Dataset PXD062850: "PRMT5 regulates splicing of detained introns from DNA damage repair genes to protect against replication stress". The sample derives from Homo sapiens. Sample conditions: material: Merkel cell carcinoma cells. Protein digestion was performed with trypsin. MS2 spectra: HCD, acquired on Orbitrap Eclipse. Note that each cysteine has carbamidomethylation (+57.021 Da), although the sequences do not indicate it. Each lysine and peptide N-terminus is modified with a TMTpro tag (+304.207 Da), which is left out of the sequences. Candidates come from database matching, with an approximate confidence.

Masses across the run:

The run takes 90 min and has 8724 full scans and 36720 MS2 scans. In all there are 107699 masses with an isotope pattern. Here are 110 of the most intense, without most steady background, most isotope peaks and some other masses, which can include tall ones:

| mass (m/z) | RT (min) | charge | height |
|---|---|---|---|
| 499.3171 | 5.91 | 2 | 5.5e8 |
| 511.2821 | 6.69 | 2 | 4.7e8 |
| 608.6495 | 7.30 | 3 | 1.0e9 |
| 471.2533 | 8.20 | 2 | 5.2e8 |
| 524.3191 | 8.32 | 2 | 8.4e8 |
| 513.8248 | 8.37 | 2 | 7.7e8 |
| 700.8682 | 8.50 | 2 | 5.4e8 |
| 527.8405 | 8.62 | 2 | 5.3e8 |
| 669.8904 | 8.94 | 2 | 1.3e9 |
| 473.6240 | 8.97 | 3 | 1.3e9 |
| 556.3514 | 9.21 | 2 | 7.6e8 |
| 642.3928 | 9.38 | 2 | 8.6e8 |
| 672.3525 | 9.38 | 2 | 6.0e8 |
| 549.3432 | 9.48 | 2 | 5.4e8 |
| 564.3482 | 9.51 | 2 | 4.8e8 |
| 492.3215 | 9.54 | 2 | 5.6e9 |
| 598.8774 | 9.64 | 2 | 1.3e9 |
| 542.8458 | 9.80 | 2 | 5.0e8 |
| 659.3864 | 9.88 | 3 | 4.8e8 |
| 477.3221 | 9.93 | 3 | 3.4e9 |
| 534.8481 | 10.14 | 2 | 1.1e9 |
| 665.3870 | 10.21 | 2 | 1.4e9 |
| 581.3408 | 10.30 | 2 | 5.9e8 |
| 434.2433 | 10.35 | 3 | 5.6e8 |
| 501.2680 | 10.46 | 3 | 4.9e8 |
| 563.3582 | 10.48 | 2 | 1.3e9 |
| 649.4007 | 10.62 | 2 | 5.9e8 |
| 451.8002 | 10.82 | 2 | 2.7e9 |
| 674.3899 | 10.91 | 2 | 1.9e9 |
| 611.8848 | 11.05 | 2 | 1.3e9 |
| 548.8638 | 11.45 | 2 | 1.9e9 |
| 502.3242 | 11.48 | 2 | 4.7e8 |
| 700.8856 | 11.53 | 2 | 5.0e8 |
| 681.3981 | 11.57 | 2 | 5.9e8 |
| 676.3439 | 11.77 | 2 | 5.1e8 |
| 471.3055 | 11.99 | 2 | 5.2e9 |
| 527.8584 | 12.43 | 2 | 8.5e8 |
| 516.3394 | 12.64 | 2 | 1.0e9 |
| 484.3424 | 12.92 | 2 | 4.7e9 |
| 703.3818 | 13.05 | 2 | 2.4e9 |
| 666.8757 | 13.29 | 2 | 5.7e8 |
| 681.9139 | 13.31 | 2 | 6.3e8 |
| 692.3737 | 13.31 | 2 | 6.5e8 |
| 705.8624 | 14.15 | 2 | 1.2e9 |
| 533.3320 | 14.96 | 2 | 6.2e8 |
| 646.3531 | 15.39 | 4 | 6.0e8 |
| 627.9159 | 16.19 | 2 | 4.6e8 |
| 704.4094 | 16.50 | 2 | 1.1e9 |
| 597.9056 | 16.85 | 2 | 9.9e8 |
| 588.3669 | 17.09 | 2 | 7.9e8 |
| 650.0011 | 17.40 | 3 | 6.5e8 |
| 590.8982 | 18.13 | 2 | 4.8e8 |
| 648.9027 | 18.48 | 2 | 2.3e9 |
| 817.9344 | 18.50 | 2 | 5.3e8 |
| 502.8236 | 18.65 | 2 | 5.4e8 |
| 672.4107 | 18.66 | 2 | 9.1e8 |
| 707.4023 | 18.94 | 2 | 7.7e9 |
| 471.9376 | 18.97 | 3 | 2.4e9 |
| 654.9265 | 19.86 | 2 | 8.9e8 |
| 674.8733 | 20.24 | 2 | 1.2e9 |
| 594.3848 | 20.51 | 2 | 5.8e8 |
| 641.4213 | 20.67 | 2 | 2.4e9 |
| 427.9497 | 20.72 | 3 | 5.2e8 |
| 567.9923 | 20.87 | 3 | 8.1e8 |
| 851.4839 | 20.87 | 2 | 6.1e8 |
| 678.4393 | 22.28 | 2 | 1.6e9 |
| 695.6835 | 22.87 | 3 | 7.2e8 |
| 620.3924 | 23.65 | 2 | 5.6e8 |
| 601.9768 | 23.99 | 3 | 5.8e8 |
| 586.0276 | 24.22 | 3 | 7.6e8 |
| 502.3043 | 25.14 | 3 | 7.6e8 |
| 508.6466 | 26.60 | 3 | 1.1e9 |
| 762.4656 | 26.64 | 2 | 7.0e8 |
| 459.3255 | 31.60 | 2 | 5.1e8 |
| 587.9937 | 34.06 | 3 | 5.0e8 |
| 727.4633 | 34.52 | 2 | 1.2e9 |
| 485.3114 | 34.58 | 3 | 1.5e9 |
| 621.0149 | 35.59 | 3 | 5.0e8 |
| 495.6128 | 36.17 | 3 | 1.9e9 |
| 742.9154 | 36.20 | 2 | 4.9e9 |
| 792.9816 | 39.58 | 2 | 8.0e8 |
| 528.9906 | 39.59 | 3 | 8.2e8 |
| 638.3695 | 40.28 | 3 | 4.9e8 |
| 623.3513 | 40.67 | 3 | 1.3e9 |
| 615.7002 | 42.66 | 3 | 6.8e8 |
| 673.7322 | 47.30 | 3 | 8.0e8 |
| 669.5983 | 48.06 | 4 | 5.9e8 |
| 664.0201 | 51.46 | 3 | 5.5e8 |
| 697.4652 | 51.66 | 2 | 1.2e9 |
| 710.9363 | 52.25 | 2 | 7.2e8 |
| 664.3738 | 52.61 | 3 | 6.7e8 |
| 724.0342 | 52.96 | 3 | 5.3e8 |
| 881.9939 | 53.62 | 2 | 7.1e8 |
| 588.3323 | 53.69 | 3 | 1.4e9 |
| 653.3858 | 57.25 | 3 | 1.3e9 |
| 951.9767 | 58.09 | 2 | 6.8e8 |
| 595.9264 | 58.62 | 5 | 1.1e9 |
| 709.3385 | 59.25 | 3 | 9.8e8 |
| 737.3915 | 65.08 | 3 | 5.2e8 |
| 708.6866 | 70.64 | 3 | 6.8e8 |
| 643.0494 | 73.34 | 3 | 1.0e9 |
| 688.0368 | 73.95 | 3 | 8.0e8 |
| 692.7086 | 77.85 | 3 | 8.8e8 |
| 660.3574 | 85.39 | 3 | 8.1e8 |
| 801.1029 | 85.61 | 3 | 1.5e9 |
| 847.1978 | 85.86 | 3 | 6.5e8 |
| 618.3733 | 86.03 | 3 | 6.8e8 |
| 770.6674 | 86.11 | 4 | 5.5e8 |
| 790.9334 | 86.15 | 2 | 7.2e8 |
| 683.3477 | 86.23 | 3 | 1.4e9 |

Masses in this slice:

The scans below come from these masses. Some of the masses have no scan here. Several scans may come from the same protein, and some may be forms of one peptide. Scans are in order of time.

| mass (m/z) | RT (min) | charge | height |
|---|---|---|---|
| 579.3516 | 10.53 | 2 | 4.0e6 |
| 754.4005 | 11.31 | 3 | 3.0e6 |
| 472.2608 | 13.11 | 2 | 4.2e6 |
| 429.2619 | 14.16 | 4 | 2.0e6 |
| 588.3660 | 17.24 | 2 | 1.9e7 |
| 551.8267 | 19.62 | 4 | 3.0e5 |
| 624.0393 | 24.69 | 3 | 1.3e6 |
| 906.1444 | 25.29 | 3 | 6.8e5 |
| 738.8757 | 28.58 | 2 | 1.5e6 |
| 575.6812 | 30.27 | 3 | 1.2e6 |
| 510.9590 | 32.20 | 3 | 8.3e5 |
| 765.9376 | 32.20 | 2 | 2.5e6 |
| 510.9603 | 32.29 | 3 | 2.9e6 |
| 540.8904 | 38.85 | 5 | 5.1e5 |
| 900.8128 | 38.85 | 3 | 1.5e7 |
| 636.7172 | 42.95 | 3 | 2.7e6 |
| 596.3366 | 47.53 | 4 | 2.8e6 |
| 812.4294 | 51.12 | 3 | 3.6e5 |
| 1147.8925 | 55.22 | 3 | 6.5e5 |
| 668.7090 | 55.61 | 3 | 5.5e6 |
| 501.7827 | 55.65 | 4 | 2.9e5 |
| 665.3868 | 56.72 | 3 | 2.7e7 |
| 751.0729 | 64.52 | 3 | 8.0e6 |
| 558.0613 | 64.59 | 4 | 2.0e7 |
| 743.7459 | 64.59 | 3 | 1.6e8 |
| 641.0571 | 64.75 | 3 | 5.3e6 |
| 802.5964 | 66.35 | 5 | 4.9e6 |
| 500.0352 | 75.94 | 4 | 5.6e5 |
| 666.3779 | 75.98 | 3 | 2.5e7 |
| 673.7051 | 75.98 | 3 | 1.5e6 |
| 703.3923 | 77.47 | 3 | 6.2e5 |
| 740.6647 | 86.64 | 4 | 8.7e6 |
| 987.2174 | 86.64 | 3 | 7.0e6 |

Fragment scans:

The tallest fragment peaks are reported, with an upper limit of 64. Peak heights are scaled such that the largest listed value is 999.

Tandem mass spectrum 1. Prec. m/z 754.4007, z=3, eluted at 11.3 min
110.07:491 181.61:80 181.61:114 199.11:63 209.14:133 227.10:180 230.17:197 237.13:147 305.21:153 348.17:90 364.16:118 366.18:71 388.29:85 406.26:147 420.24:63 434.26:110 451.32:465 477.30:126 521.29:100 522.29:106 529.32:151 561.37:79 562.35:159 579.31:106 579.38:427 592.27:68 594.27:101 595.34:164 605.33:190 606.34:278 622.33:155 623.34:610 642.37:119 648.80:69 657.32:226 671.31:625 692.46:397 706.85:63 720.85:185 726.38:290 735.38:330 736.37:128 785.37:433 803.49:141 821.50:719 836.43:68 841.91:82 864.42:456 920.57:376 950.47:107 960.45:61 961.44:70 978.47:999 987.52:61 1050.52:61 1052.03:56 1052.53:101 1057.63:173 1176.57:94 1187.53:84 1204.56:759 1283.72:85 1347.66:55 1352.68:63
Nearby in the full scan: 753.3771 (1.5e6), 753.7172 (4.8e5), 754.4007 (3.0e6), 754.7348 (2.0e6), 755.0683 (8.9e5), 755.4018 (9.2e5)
Marked peaks:
  451.32 y1+
  579.38 y2+
  692.46 y3+
  821.50 y4+
  920.57 y5+
  1057.63 y6+
  529.32 y6++
  1283.72 y8+
  642.37 y8++
  406.26 b1+
  477.30 b2+
  606.34 b3+
  735.38 b4+
  864.42 b5+
  978.47 b6+
  1204.56 b8+
  671.31 b9++
  720.85 b10++
  785.37 b11++
  841.91 b12++
  561.37 y2-H2O+
  562.35 y2-NH3+
  803.49 y4-H2O+
  960.45 b6-H2O+
  961.44 b6-NH3+
  1187.53 b8-NH3+
  836.43 a5+
  950.47 a6+
  1176.57 a8+
  199.11 internal PE-CO
  209.14 internal HV-CO
  227.10 internal PE
  237.13 internal HV
  348.17 internal EHV-H2O
  364.16 internal PEH
  366.18 internal EHV
  592.27 internal PEHVE
  110.07 imm(H)
  305.21 cleaved tag
Possible peptides: {"TAEEENPEHVEIQK": "99%"}
From: U3 small nucleolar ribonucleoprotein protein MPP10 (MPHOSPH10, O00566)

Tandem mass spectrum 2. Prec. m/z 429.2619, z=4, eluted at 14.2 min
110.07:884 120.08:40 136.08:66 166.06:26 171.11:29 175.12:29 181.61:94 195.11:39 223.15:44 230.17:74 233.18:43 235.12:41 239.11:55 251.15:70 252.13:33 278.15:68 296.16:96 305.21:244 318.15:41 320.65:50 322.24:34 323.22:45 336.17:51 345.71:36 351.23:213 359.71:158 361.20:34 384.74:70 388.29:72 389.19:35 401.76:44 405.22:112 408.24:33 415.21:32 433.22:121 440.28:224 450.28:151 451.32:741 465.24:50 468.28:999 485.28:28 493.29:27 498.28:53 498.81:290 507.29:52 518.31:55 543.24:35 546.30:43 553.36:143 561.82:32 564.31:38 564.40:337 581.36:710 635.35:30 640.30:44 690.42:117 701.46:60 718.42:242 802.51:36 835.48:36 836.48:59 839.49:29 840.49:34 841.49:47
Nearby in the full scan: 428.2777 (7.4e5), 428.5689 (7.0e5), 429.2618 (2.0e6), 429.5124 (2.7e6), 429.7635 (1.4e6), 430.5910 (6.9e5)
Marked peaks:
  451.32 y1+
  564.40 y2+
  701.46 y3+
  351.23 y3++
  802.51 y4+
  401.76 y4++
  450.28 y5++
  498.81 y6++
  468.28 b1+
  581.36 b2+
  718.42 b3+
  359.71 b3++
  408.24 b4++
  507.29 b6++
  498.28 b6-H2O++
  440.28 a1+
  553.36 a2+
  690.42 a3+
  195.11 internal PP
  223.15 internal LH-CO
  235.12 internal HP
  239.11 internal TH
  251.15 internal LH
  278.15 internal PPT-H2O
  296.16 internal PPT
  318.15 internal PTH-H2O
  336.17 internal PTH
  433.22 internal HPPT
  546.30 internal PPTHL
  110.07 imm(H)
  136.08 imm(Y)
  305.21 cleaved tag
Possible peptides: {"YLHPPTHLK": "99%"}
From: Muscleblind-like protein 2 (MBNL2, Q5VZF2)

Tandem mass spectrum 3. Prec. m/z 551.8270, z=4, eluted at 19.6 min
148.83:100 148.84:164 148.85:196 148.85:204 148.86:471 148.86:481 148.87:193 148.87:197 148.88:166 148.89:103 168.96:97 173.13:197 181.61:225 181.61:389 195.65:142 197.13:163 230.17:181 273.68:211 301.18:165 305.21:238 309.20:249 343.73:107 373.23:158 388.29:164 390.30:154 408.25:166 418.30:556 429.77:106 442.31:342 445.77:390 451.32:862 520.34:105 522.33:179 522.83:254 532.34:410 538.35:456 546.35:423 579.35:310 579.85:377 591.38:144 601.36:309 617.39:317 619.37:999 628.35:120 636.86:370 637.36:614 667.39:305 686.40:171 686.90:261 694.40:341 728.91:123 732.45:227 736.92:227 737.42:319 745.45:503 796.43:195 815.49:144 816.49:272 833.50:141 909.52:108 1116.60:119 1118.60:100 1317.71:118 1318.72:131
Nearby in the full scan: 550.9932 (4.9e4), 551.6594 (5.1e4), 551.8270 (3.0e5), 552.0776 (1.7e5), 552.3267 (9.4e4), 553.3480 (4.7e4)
Marked peaks:
  451.32 y1+
  442.31 y2++
  522.33 y3++
  579.35 y4++
  636.86 y5++
  686.40 y6++
  736.92 y7++
  418.30 b1+
  532.34 b2+
  619.37 b3+
  732.45 b4+
  833.50 b5+
  628.35 y5-NH3++
  601.36 b3-H2O+
  815.49 b5-H2O+
  390.30 a1+
  591.38 a3+
  305.21 cleaved tag
  579.85 y4++ isotope
  686.90 y6++ isotope
  737.42 y7++ isotope
Possible peptides: {"INSITVDNCKK": "99%"}
From: Adenylyl cyclase-associated protein 1 (CAP1, Q01518)

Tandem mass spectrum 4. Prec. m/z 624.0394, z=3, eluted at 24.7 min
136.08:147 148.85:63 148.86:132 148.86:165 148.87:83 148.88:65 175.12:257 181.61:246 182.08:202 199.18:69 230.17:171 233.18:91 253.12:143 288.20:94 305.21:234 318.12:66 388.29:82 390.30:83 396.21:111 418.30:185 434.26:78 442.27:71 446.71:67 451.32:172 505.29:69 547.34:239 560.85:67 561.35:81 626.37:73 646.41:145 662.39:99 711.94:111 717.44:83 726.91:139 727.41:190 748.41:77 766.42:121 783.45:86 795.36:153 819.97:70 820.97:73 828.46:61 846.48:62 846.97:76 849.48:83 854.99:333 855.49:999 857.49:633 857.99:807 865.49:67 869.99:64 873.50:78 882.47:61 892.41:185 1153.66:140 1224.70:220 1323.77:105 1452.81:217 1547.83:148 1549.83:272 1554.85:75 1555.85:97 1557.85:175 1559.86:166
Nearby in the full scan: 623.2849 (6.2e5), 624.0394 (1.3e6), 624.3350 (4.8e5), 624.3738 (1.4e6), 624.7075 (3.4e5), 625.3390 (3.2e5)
Marked peaks:
  175.12 y1+
  1153.66 y7+
  1224.70 y8+
  1323.77 y9+
  662.39 y9++
  1452.81 y10+
  726.91 y10++
  418.30 b1+
  547.34 b2+
  646.41 b3+
  717.44 b4+
  711.94 b8++
  318.12 y2-NH3+
  873.50 b6-H2O+
  390.30 a1+
  305.21 cleaved tag
  727.41 y10++ isotope
Possible peptides: {"IEVASSVKLCR": "99%"}
From: Sarcoplasmic/endoplasmic reticulum calcium ATPase 2 (ATP2A2, P16615)

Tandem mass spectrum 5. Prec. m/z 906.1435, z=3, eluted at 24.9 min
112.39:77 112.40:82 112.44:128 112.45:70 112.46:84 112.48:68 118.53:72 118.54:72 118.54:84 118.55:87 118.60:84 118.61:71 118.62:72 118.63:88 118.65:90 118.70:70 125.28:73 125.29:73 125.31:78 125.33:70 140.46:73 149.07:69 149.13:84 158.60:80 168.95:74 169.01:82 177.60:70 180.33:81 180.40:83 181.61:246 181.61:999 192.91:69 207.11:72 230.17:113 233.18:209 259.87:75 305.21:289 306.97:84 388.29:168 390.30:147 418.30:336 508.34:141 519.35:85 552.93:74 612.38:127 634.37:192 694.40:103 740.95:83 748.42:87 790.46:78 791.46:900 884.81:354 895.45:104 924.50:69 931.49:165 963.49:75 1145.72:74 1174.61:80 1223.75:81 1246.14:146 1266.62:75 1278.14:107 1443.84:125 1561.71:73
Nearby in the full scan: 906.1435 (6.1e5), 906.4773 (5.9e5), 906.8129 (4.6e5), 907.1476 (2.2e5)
Marked peaks:
  508.34 y2+
  694.40 y4+
  791.46 y5+
  1223.75 y6+
  612.38 y6++
  1443.84 y8+
  418.30 b1+
  519.35 b2+
  634.37 b3+
  748.42 b4+
  895.45 b5+
  963.49 b11++
  390.30 a1+
  884.81 prec-CH4SO+++
  305.21 cleaved tag
Possible peptides: {"ITDNM[Oxidation]FCAGYKPGEGK": "99%"}
From: Prothrombin (F2, P00735, Bos taurus), a common contaminant

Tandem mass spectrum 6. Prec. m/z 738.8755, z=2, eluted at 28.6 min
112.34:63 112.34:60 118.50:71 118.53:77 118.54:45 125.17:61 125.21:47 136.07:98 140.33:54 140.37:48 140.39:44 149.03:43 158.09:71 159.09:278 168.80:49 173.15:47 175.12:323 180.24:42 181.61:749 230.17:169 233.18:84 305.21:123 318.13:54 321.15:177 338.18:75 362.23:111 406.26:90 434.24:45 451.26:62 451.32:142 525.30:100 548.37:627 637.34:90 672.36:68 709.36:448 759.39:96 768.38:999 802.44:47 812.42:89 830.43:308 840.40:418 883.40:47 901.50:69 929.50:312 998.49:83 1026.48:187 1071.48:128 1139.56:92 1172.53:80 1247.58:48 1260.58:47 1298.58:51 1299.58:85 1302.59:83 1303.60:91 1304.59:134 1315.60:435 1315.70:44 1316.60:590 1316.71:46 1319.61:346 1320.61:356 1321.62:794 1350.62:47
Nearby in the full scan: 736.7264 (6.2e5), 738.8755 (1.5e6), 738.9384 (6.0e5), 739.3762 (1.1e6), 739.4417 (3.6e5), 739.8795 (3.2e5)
Marked peaks:
  175.12 y1+
  338.18 y2+
  451.26 y3+
  637.34 y4+
  768.38 y5+
  883.40 y6+
  1071.48 y8+
  406.26 b1+
  709.36 b4+
  840.40 b5+
  1026.48 b6+
  1139.56 b7+
  158.09 y1-NH3+
  321.15 y2-NH3+
  434.24 y3-NH3+
  998.49 a6+
  136.07 imm(Y)
  159.09 imm(W)
  305.21 cleaved tag
Possible peptides: {"TTSDMWLYR": "99%"}
From: Probable E3 ubiquitin-protein ligase HERC1 (HERC1, Q15751)
Looks chimeric with: GYFSAVPK [z=2] - y1+ 451.32, b2+ 525.30, y2+ 548.37, b3+ 672.36, b4+ 759.39, b5+ 830.43, b6+ 929.50

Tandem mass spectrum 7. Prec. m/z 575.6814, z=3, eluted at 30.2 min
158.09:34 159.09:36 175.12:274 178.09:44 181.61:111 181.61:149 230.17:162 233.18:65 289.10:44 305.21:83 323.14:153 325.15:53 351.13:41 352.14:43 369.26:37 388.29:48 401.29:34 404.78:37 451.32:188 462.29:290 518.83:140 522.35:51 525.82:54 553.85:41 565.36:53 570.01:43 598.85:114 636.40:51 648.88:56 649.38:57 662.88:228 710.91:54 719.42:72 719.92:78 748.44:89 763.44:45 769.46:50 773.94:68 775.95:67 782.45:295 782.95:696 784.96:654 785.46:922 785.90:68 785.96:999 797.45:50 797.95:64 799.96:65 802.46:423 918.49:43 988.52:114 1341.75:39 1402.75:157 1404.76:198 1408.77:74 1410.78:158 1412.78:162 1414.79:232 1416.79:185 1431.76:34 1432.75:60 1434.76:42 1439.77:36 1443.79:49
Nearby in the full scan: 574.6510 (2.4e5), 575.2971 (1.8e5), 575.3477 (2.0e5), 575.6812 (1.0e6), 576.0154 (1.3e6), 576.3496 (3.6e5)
Marked peaks:
  175.12 y1+
  401.29 y3+
  802.46 y6+
  988.52 y8+
  369.26 b1++
  404.78 b2++
  462.29 b3++
  518.83 b4++
  598.85 b5++
  662.88 b6++
  719.42 b7++
  158.09 y1-NH3+
  710.91 b7-NH3++
  570.01 prec-NH3+++
  305.21 cleaved tag
  719.92 b7++ isotope
Possible peptides: {"KADLCQLIR": "99%"}
From: Protein mono-ADP-ribosyltransferase PARP4 (PARP4, Q9UKK3)

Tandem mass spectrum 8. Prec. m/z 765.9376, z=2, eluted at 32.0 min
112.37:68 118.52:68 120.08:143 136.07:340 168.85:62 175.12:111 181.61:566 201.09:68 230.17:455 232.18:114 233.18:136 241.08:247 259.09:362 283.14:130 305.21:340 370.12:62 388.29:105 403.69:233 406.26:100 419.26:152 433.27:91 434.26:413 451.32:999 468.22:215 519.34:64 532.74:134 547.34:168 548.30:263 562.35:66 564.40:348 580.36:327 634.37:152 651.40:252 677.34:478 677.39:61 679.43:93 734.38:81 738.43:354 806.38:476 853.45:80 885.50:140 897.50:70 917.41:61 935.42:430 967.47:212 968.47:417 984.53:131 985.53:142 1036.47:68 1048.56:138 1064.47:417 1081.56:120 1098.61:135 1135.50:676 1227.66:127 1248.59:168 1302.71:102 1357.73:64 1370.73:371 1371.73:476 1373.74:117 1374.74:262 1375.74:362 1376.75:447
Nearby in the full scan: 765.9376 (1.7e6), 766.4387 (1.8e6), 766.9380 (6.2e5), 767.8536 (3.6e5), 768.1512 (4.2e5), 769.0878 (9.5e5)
Marked peaks:
  451.32 y1+
  564.40 y2+
  679.43 y3+
  897.50 y5+
  984.53 y6+
  434.26 b1+
  547.34 b2+
  634.37 b3+
  967.47 b6+
  406.26 a1+
  519.34 a2+
  305.21 cleaved tag
  985.53 y6+ isotope
Possible peptides: {"EISMSDLK": "99%"}
From: Exocyst complex component 6 (EXOC6, Q8TAG9)
Looks chimeric with: NEEEEEAIYFSAEK [z=3] - b2+ 548.30, y2+ 580.36, y3+ 651.40, b3+ 677.34, y4+ 738.43, b4+ 806.38, y5+ 885.50, b5+ 935.42, y6+ 1048.56, b6+ 1064.47, b7+ 1135.50, b8+ 1248.59

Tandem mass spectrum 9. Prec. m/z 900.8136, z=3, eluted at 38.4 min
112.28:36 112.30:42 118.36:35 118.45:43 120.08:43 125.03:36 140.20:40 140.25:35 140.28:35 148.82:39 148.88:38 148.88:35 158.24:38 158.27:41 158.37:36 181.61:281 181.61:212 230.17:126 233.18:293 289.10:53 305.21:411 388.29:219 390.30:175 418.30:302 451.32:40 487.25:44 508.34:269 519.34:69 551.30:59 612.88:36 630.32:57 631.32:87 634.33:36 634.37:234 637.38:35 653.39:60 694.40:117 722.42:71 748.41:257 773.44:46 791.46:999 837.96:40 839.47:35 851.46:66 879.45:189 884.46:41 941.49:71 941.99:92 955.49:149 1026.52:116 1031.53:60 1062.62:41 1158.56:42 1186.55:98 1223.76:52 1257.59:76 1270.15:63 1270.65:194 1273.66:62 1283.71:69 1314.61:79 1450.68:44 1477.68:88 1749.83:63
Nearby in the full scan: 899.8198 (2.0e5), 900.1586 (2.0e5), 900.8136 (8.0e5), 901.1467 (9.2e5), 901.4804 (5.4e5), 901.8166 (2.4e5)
Relative to scan 5, this peptide measures about 15.99 Da lighter. Recurring here: that scan's b1+, b2+, b3+, b4+, y2+, y4+, y5+ and y6+. Shifted by that mass, divided by the ion's charge: that scan's b5+ to 879.45, b11++ to 955.49.
Marked peaks:
  451.32 y1+
  508.34 y2+
  637.38 y3+
  694.40 y4+
  791.46 y5+
  1223.76 y6+
  722.42 y8++
  837.96 y10++
  418.30 b1+
  519.34 b2+
  634.37 b3+
  748.41 b4+
  879.45 b5+
  1026.52 b6+
  1186.55 b7+
  1257.59 b8+
  1314.61 b9+
  1477.68 b10+
  955.49 b11++
  773.44 y5-H2O+
  390.30 a1+
  851.46 a5+
  1158.56 a7+
  289.10 internal CAG
  653.39 internal GYK
  120.08 imm(F)
  305.21 cleaved tag
Possible peptides: {"ITDNMFCAGYKPGEGK": "99%"}
From: Prothrombin (F2, P00735, Bos taurus), a common contaminant

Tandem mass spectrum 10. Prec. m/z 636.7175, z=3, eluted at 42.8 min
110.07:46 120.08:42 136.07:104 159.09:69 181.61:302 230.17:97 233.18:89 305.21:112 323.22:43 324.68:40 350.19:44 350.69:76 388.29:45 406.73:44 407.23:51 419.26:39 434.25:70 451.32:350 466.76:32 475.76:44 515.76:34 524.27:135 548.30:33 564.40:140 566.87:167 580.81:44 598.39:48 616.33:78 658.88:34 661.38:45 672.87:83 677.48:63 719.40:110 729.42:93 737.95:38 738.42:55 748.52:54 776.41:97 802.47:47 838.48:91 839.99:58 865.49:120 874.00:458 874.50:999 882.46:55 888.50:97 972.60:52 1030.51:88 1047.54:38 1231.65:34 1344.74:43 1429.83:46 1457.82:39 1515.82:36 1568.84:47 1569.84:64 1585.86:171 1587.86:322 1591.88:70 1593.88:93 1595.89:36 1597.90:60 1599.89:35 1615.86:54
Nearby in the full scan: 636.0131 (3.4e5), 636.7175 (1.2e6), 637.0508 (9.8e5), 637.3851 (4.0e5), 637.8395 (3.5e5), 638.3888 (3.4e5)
Marked peaks:
  451.32 y1+
  564.40 y2+
  677.48 y3+
  748.52 y4+
  566.87 y7++
  737.95 y10++
  434.25 b1+
  548.30 b2+
  661.38 b3+
  776.41 b4+
  466.76 b5++
  1047.54 b6+
  524.27 b6++
  580.81 b7++
  1231.65 b8+
  616.33 b8++
  1344.74 b9+
  672.87 b9++
  1457.82 b10+
  729.42 b10++
  1030.51 b6-NH3+
  515.76 b6-NH3++
  1429.83 a10+
  305.21 cleaved tag
Possible peptides: {"ENLDRDIALLK": "99%"}
From: Prothrombin (F2, P00735, Bos taurus), a common contaminant

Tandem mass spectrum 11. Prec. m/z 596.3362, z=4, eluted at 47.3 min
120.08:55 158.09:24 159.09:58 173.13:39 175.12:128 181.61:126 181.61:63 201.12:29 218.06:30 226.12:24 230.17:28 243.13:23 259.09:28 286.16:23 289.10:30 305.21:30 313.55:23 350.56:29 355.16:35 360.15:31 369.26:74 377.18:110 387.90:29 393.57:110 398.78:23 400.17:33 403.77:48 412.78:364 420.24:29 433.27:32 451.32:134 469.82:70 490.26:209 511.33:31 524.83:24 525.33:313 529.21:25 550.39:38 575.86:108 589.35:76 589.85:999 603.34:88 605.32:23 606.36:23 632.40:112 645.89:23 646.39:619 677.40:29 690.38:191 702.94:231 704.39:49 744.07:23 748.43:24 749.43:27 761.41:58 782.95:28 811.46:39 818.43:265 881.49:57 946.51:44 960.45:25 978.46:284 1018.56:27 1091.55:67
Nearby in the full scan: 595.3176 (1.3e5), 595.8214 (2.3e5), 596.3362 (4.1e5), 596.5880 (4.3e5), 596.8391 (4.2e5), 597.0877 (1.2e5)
Marked peaks:
  175.12 y1+
  377.18 y3+
  490.26 y4+
  603.34 y5+
  690.38 y6+
  761.41 y7+
  818.43 y8+
  978.46 y9+
  1091.55 y10+
  369.26 b1++
  412.78 b2++
  525.33 b4++
  589.85 b5++
  646.39 b6++
  702.94 b7++
  782.95 b8++
  811.46 b9++
  158.09 y1-NH3+
  360.15 y3-NH3+
  960.45 y9-H2O+
  403.77 b2-H2O++
  881.49 b11-H2O++
  173.13 internal SL-CO
  201.12 internal SL
  218.06 internal CG
  226.12 internal PQ
  243.13 internal EL
  289.10 internal CGA
  355.16 internal PQE
  305.21 cleaved tag
Possible peptides: {"KSPQELLCGASLISDR": "99%"}
From: Prothrombin (F2, P00735, Bos taurus), a common contaminant

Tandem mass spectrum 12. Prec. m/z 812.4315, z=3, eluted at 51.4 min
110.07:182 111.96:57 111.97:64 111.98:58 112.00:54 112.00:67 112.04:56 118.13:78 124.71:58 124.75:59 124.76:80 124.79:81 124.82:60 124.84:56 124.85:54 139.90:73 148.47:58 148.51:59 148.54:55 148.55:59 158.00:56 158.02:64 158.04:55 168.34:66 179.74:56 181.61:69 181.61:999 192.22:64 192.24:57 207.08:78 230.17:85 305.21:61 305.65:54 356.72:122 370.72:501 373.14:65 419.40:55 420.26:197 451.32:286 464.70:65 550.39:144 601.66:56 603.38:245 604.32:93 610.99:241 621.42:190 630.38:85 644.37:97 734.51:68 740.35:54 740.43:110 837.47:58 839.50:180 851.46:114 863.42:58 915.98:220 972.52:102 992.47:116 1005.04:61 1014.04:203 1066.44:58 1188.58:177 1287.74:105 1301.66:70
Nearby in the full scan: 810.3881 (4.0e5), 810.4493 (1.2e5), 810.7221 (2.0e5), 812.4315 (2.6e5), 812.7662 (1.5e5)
Marked peaks:
  207.08 y2+
  863.42 y8+
  603.38 b3+
  740.43 b4+
  370.72 b4++
  839.50 b5+
  420.26 b5++
  1287.74 b9+
  644.37 b9++
  851.46 b13++
  915.98 b14++
  972.52 b15++
  1014.04 b16-H2O++
  110.07 imm(H)
  305.21 cleaved tag
Possible peptides: {"LGQHVPTLHPTSEELTIAGM": "90%"}
From: Small COPII coat GTPase SAR1B (SAR1B, Q9Y6B6) (or a close relative)

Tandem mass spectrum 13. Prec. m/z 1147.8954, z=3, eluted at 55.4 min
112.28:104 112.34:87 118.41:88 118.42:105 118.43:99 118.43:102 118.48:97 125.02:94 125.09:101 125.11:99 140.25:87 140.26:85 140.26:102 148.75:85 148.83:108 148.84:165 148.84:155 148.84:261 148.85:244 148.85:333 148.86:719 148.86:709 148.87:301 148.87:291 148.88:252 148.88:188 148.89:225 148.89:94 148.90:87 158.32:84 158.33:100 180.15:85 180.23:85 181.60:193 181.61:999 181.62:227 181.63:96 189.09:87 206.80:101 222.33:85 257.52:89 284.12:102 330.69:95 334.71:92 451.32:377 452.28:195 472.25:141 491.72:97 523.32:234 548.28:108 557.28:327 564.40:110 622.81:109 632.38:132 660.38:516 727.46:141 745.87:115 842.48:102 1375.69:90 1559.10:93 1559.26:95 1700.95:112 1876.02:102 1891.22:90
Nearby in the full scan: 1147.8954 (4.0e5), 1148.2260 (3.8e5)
Marked peaks:
  451.32 y1+
  564.40 y2+
  727.46 y3+
  842.48 y4+
  452.28 b1+
  523.32 b2+
  660.38 b3+
  330.69 b3++
  472.25 b6++
  1375.69 b10+
  745.87 b11++
  557.28 b8-H2O++
  622.81 b9-H2O++
  632.38 a3+
  284.12 internal PAD
Possible peptides: {"FAHPADSTMIDTSDNTVTVCMDYIK as its M+1 isotope": "90%"}
From: Muscleblind-like protein 2 (MBNL2, Q5VZF2)

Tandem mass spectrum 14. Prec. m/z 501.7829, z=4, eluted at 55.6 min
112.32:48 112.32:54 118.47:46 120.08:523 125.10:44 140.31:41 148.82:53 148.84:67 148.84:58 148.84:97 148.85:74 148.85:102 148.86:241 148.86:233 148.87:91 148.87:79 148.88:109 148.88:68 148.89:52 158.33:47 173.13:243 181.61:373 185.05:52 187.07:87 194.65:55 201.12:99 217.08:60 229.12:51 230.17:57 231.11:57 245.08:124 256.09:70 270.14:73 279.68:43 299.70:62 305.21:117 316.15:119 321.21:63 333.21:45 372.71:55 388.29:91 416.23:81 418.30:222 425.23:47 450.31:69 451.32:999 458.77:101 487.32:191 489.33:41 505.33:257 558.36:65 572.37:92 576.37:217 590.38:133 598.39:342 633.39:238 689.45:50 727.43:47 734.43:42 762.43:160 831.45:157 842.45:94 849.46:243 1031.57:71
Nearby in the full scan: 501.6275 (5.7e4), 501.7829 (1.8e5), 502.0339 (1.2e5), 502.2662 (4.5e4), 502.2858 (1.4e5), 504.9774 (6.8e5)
Marked peaks:
  451.32 y1+
  598.39 y2+
  299.70 y2++
  727.43 y3+
  842.45 y4+
  418.30 b1+
  505.33 b2+
  576.37 b3+
  633.39 b4+
  762.43 b5+
  849.46 b6+
  487.32 b2-H2O+
  558.36 b3-H2O+
  831.45 b6-H2O+
  1031.57 b8-H2O+
  734.43 a5+
  173.13 internal SI-CO
  187.07 internal GE
  201.12 internal SI
  217.08 internal ES
  229.12 internal LD
  245.08 internal DE
  316.15 internal SLD
  120.08 imm(F)
  305.21 cleaved tag
Possible peptides: {"LSAGESISLDEFK": "99%"}
From: Calcium uptake protein 2, mitochondrial (MICU2, Q8IYU8)

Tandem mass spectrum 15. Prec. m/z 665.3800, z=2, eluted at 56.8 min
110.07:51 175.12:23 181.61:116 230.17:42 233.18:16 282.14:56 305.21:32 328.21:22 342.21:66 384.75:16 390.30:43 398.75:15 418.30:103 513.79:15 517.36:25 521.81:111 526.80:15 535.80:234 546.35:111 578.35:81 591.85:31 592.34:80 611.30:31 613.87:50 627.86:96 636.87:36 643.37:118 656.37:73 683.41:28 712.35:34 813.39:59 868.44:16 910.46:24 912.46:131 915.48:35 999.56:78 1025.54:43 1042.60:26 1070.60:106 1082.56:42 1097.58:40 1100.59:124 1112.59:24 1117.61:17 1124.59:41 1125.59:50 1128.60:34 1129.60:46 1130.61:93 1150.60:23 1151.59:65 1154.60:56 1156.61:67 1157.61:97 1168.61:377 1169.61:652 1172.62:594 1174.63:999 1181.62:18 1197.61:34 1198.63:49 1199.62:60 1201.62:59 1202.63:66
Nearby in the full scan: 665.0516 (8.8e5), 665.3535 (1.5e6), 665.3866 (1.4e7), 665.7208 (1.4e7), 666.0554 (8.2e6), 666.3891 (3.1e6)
Marked peaks:
  611.30 y6+
  712.35 y7+
  813.39 y8+
  912.46 y9+
  418.30 b1+
  517.36 b2+
  1070.60 b7+
  390.30 a1+
  1042.60 a7+
  656.37 prec-H2O++
  305.21 cleaved tag
Possible peptides: {"LVTTVTEIAG with a sodium ion in place of a proton (+21.982 Da); the site is not settled": "40%"}
From: Adenylyl cyclase-associated protein 1 (CAP1, Q01518), if the peptide is right

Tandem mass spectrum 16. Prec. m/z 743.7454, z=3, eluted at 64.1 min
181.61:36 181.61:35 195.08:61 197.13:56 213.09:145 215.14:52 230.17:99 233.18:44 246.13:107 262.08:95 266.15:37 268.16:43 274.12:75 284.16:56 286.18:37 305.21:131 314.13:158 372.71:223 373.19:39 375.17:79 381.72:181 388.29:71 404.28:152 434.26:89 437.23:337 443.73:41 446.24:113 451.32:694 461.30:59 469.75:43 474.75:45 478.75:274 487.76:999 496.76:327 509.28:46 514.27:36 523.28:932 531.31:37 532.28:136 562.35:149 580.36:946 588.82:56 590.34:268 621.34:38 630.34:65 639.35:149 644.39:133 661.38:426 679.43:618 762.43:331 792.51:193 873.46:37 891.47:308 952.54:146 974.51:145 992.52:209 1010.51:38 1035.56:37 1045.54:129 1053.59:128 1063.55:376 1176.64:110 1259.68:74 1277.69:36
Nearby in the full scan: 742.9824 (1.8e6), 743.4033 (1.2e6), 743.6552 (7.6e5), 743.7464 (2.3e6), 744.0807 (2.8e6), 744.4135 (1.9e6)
Marked peaks:
  451.32 y1+
  580.36 y2+
  679.43 y3+
  792.51 y4+
  952.54 y5+
  1053.59 y6+
  404.28 b1+
  461.30 b2+
  590.34 b3+
  661.38 b4+
  762.43 b5+
  891.47 b6+
  992.52 b7+
  1063.55 b8+
  1176.64 b9+
  1277.69 b10+
  873.46 b6-H2O+
  974.51 b7-H2O+
  1045.54 b8-H2O+
  1259.68 b10-H2O+
  562.35 a3+
  1035.56 a8+
  197.13 internal LT-H2O
  215.14 internal LT
  246.13 internal CL-CO
  262.08 internal TC
  268.16 internal TAL-H2O
  274.12 internal CL
  286.18 internal TAL
  373.19 internal CLV
  375.17 internal LTC
  305.21 cleaved tag
Possible peptides: {"VGEATETALTCLVEK": "99%"}
From: Sarcoplasmic/endoplasmic reticulum calcium ATPase 2 (ATP2A2, P16615) (or a close relative)

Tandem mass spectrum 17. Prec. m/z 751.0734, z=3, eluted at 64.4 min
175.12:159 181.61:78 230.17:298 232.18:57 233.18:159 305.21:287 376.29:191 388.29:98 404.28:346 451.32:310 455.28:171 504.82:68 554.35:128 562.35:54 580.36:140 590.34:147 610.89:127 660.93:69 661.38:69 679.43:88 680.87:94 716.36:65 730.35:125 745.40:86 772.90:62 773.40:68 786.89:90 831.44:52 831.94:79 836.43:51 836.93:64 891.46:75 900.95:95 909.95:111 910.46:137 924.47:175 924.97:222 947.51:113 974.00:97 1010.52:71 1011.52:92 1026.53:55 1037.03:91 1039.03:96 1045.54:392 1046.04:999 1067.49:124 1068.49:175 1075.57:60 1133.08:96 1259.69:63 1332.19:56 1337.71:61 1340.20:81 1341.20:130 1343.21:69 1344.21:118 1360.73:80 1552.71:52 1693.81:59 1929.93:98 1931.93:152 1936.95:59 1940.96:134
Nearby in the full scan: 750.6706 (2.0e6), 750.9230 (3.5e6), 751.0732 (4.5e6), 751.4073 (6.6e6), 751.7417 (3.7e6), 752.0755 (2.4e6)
Marked peaks: no assignments
Possible peptides: no peptide assigned

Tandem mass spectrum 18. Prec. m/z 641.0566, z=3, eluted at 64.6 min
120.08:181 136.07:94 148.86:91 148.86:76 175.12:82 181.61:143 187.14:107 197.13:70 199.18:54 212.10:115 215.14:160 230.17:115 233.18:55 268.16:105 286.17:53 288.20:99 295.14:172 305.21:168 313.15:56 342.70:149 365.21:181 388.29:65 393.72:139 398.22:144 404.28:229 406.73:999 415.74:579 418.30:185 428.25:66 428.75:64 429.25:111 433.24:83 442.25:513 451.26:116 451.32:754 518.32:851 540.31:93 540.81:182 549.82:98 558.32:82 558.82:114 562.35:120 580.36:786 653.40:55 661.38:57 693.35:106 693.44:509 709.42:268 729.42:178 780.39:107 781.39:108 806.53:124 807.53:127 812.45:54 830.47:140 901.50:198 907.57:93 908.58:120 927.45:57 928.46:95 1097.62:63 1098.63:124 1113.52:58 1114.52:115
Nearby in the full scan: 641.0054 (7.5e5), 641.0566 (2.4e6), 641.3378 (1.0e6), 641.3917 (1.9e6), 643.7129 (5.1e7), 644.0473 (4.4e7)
Marked peaks:
  451.32 y1+
  580.36 y2+
  693.44 y3+
  806.53 y4+
  907.57 y5+
  404.28 b1+
  518.32 b2+
  729.42 b4+
  830.47 b5+
  901.50 b6+
  562.35 y2-H2O+
  812.45 b5-H2O+
  1097.62 b8-H2O+
  268.16 internal TAL-H2O
  286.17 internal TAL
  295.14 internal PNT-H2O
  313.15 internal PNT
  305.21 cleaved tag
  807.53 y4+ isotope
Possible peptides: {"VNPNTALTLLEK": "99%"}
From: Exocyst complex component 6 (EXOC6, Q8TAG9)

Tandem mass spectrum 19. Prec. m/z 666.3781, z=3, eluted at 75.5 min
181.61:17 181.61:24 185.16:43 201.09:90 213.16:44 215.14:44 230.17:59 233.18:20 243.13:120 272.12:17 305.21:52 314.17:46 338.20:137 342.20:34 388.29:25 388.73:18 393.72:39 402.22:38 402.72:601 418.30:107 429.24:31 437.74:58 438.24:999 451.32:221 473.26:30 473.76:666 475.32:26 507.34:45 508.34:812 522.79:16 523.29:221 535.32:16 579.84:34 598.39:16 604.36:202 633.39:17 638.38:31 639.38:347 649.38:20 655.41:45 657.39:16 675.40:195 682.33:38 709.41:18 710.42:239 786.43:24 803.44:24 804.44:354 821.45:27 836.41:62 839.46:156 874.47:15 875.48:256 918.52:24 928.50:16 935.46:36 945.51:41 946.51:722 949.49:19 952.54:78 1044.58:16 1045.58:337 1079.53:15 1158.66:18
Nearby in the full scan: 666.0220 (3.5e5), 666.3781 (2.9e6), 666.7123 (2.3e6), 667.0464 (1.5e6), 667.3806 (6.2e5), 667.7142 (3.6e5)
Marked peaks:
  451.32 y1+
  508.34 y2+
  639.38 y3+
  710.42 y4+
  839.46 y5+
  952.54 y6+
  418.30 b1+
  475.32 b2+
  604.36 b3+
  675.40 b4+
  804.44 b5+
  875.48 b6+
  946.51 b7+
  1045.58 b8+
  1158.66 b9+
  821.45 y5-H2O+
  657.39 b4-H2O+
  786.43 b5-H2O+
  928.50 b7-H2O+
  918.52 a7+
  185.16 internal VI-CO
  201.09 internal EA
  213.16 internal VI
  215.14 internal IE-CO
  243.13 internal IE
  272.12 internal AEA
  314.17 internal IEA
  342.20 internal VIE
  305.21 cleaved tag
Possible peptides: {"IGEAEAAVIEAMGK": "99%"}
From: Flotillin-2 (FLOT2, Q14254)

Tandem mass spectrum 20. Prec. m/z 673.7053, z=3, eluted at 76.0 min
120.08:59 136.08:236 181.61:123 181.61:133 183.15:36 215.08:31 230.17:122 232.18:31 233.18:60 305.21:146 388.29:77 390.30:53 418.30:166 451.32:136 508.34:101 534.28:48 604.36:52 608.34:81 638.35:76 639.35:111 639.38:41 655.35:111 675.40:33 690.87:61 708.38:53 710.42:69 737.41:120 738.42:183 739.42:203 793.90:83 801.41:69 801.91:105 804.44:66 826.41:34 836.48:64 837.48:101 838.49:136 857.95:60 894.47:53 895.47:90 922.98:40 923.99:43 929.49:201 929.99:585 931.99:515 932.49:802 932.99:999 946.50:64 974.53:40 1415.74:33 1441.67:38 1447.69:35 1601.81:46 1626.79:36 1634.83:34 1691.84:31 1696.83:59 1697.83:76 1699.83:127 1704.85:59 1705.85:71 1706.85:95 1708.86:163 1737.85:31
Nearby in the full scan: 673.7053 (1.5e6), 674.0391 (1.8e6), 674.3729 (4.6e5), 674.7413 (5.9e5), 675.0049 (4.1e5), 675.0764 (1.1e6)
Marked peaks:
  451.32 y1+
  508.34 y2+
  639.38 y3+
  710.42 y4+
  974.53 y6+
  608.34 y9++
  1415.74 y11+
  708.38 y11++
  1601.81 y13+
  801.41 y13++
  418.30 b1+
  604.36 b3+
  675.40 b4+
  804.44 b5+
  390.30 a1+
  305.21 cleaved tag
  801.91 y13++ isotope
Possible peptides: {"IGEAEAAVIEAMGK, carrying a sodium ion in place of a proton (+21.982 Da) at an undetermined site": "40%"}
From: Flotillin-2 (FLOT2, Q14254), if the peptide is right

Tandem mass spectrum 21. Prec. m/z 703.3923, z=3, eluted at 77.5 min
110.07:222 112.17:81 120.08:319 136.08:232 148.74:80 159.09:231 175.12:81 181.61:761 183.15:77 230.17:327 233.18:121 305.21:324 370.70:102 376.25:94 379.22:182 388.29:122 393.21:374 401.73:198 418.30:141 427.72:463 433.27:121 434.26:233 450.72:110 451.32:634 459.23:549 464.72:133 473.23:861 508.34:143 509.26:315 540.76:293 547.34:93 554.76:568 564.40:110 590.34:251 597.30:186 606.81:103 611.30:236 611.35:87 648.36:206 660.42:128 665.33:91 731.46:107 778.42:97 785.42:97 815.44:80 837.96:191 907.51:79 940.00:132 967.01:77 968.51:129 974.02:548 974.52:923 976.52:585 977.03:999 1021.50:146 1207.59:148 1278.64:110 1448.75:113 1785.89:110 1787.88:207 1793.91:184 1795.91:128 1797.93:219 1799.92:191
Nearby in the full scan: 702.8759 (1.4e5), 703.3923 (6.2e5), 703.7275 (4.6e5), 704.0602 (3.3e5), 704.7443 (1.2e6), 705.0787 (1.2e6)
Marked peaks:
  451.32 y1+
  508.34 y2+
  1278.64 y8+
  1448.75 y10+
  837.96 y12++
  434.26 b1+
  547.34 b2+
  660.42 b3+
  731.46 b4+
  120.08 imm(F)
  305.21 cleaved tag
Possible peptides: {"ELLAVACEQFLGK with a sodium ion in place of a proton (+21.982 Da); the site is not settled": "40%"}
From: Flotillin-2 (FLOT2, Q14254), if the peptide is right

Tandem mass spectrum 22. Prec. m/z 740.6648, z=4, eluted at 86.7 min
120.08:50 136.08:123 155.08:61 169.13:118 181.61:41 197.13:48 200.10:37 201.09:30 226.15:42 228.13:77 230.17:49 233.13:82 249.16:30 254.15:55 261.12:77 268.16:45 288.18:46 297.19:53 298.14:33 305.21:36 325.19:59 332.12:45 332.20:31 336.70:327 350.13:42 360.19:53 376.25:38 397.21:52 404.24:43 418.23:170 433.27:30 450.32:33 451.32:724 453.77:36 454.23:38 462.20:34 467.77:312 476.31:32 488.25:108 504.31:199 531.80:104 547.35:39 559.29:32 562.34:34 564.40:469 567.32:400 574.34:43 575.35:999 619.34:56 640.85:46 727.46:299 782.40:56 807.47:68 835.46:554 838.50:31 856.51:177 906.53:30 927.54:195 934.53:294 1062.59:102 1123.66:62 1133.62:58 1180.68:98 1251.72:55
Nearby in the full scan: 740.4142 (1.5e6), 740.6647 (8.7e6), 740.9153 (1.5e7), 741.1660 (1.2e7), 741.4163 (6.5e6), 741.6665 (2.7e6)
Marked peaks:
  451.32 y1+
  564.40 y2+
  727.46 y3+
  856.51 y4+
  927.54 y5+
  1123.66 y7+
  562.34 y7++
  1180.68 y8+
  1251.72 y9+
  376.25 b1+
  433.27 b2+
  504.31 b3+
  575.35 b4+
  835.46 b6+
  934.53 b7+
  1062.59 b8+
  1133.62 b9+
  838.50 y4-H2O+
  476.31 a3+
  547.35 a4+
  807.47 a6+
  906.53 a7+
  155.08 internal GP
  169.13 internal PV-CO
  197.13 internal PV
  200.10 internal QA
  201.09 internal AE
  228.13 internal VQ
  233.13 internal PY-CO
  254.15 internal GPV
  261.12 internal PY
  268.16 internal PVA
  325.19 internal AGPV
  332.12 internal FDS-H2O
  350.13 internal FDS
  360.19 internal PYV
  397.21 internal PVAE
  462.20 internal QAFD
  488.25 internal PYVQ
  559.29 internal PYVQA
  120.08 imm(F)
  136.08 imm(Y)
  305.21 cleaved tag
Possible peptides: {"AGAAPYVQAFDSLLAGPVAEYLK": "99%"}
From: Adenylyl cyclase-associated protein 1 (CAP1, Q01518)

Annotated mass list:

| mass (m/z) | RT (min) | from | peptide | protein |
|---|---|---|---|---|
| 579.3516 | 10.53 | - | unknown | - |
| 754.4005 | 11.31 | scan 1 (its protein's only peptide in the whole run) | TAEEENPEHVEIQK | MPHOSPH10 (rests on one peptide) |
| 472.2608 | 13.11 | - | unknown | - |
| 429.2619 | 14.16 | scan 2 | YLHPPTHLK | MBNL2 |
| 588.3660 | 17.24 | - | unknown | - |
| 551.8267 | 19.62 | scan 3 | INSITVDNCKK | CAP1 |
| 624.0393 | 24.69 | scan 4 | IEVASSVKLCR | ATP2A2 |
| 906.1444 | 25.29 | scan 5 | ITDNM[Oxidation]FCAGYKPGEGK | F2 of Bos taurus, a contaminant |
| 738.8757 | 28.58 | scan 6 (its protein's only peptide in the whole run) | TTSDMWLYR | HERC1 (rests on one peptide) |
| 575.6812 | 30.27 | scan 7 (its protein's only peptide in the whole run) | KADLCQLIR | PARP4 (rests on one peptide) |
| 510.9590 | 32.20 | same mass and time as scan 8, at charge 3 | EISMSDLK | EXOC6 |
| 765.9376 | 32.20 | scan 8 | EISMSDLK | EXOC6 |
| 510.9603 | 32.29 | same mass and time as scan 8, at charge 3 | EISMSDLK | EXOC6 |
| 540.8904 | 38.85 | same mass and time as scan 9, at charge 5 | ITDNMFCAGYKPGEGK | F2 of Bos taurus, a contaminant |
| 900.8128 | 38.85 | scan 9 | ITDNMFCAGYKPGEGK | F2 of Bos taurus, a contaminant |
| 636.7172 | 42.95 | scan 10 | ENLDRDIALLK | F2 of Bos taurus, a contaminant |
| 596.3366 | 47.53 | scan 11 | KSPQELLCGASLISDR | F2 of Bos taurus, a contaminant |
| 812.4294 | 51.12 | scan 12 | LGQHVPTLHPTSEELTIAGM | SAR1B (or a close relative) |
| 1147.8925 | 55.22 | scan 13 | FAHPADSTMIDTSDNTVTVCMDYIK as its M+1 isotope | MBNL2 |
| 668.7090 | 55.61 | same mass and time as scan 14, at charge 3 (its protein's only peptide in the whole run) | LSAGESISLDEFK | MICU2 (rests on one peptide) |
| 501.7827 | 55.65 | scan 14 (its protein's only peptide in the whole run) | LSAGESISLDEFK | MICU2 (rests on one peptide) |
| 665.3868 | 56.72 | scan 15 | LVTTVTEIAG, carrying a sodium ion in place of a proton (+21.982 Da) at an undetermined site (only a guess) | CAP1, if the peptide is right |
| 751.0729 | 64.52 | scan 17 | unknown | - |
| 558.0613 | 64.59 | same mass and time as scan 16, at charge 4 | VGEATETALTCLVEK | ATP2A2 (or a close relative) |
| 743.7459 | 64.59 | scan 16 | VGEATETALTCLVEK | ATP2A2 (or a close relative) |
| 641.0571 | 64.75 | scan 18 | VNPNTALTLLEK | EXOC6 |
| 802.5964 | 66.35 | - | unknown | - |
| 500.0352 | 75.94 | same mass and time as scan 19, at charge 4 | IGEAEAAVIEAMGK | FLOT2 |
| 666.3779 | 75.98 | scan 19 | IGEAEAAVIEAMGK | FLOT2 |
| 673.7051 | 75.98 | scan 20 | IGEAEAAVIEAMGK + a sodium ion in place of a proton (+21.982 Da) (site open) (only a guess) | FLOT2, if the peptide is right |
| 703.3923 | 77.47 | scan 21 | ELLAVACEQFLGK + a sodium ion in place of a proton (+21.982 Da) (site open) (only a guess) | FLOT2, if the peptide is right |
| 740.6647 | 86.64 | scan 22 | AGAAPYVQAFDSLLAGPVAEYLK | CAP1 |
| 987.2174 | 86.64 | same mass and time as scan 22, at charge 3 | AGAAPYVQAFDSLLAGPVAEYLK | CAP1 |

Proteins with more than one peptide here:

- Scans 2 and 13: 2 peptides of Muscleblind-like protein 2 (MBNL2, Q5VZF2). These scans cover residues 68-76 and 199-223 of its 373 residues.
- Scans 3 and 22: 2 peptides of Adenylyl cyclase-associated protein 1 (CAP1, Q01518). These scans cover residues 38-60 and 367-377 of its 475 residues. Scan 15 may belong here too.
- Scans 4 and 16: 2 peptides of Sarcoplasmic/endoplasmic reticulum calcium ATPase 2 (ATP2A2, P16615). These scans cover residues 437-451 and 604-614 of its 1042 residues. 1 of the peptides could also come from a close relative.
- Scans 5, 9, 10 and 11: 3 peptides of Prothrombin (F2, P00735, Bos taurus), a common contaminant. These scans cover residues 387-402, 460-470 and 547-562 of its 625 residues.
- Scans 8 and 18: 2 peptides of Exocyst complex component 6 (EXOC6, Q8TAG9). These scans cover residues 194-201 and 750-761 of its 804 residues.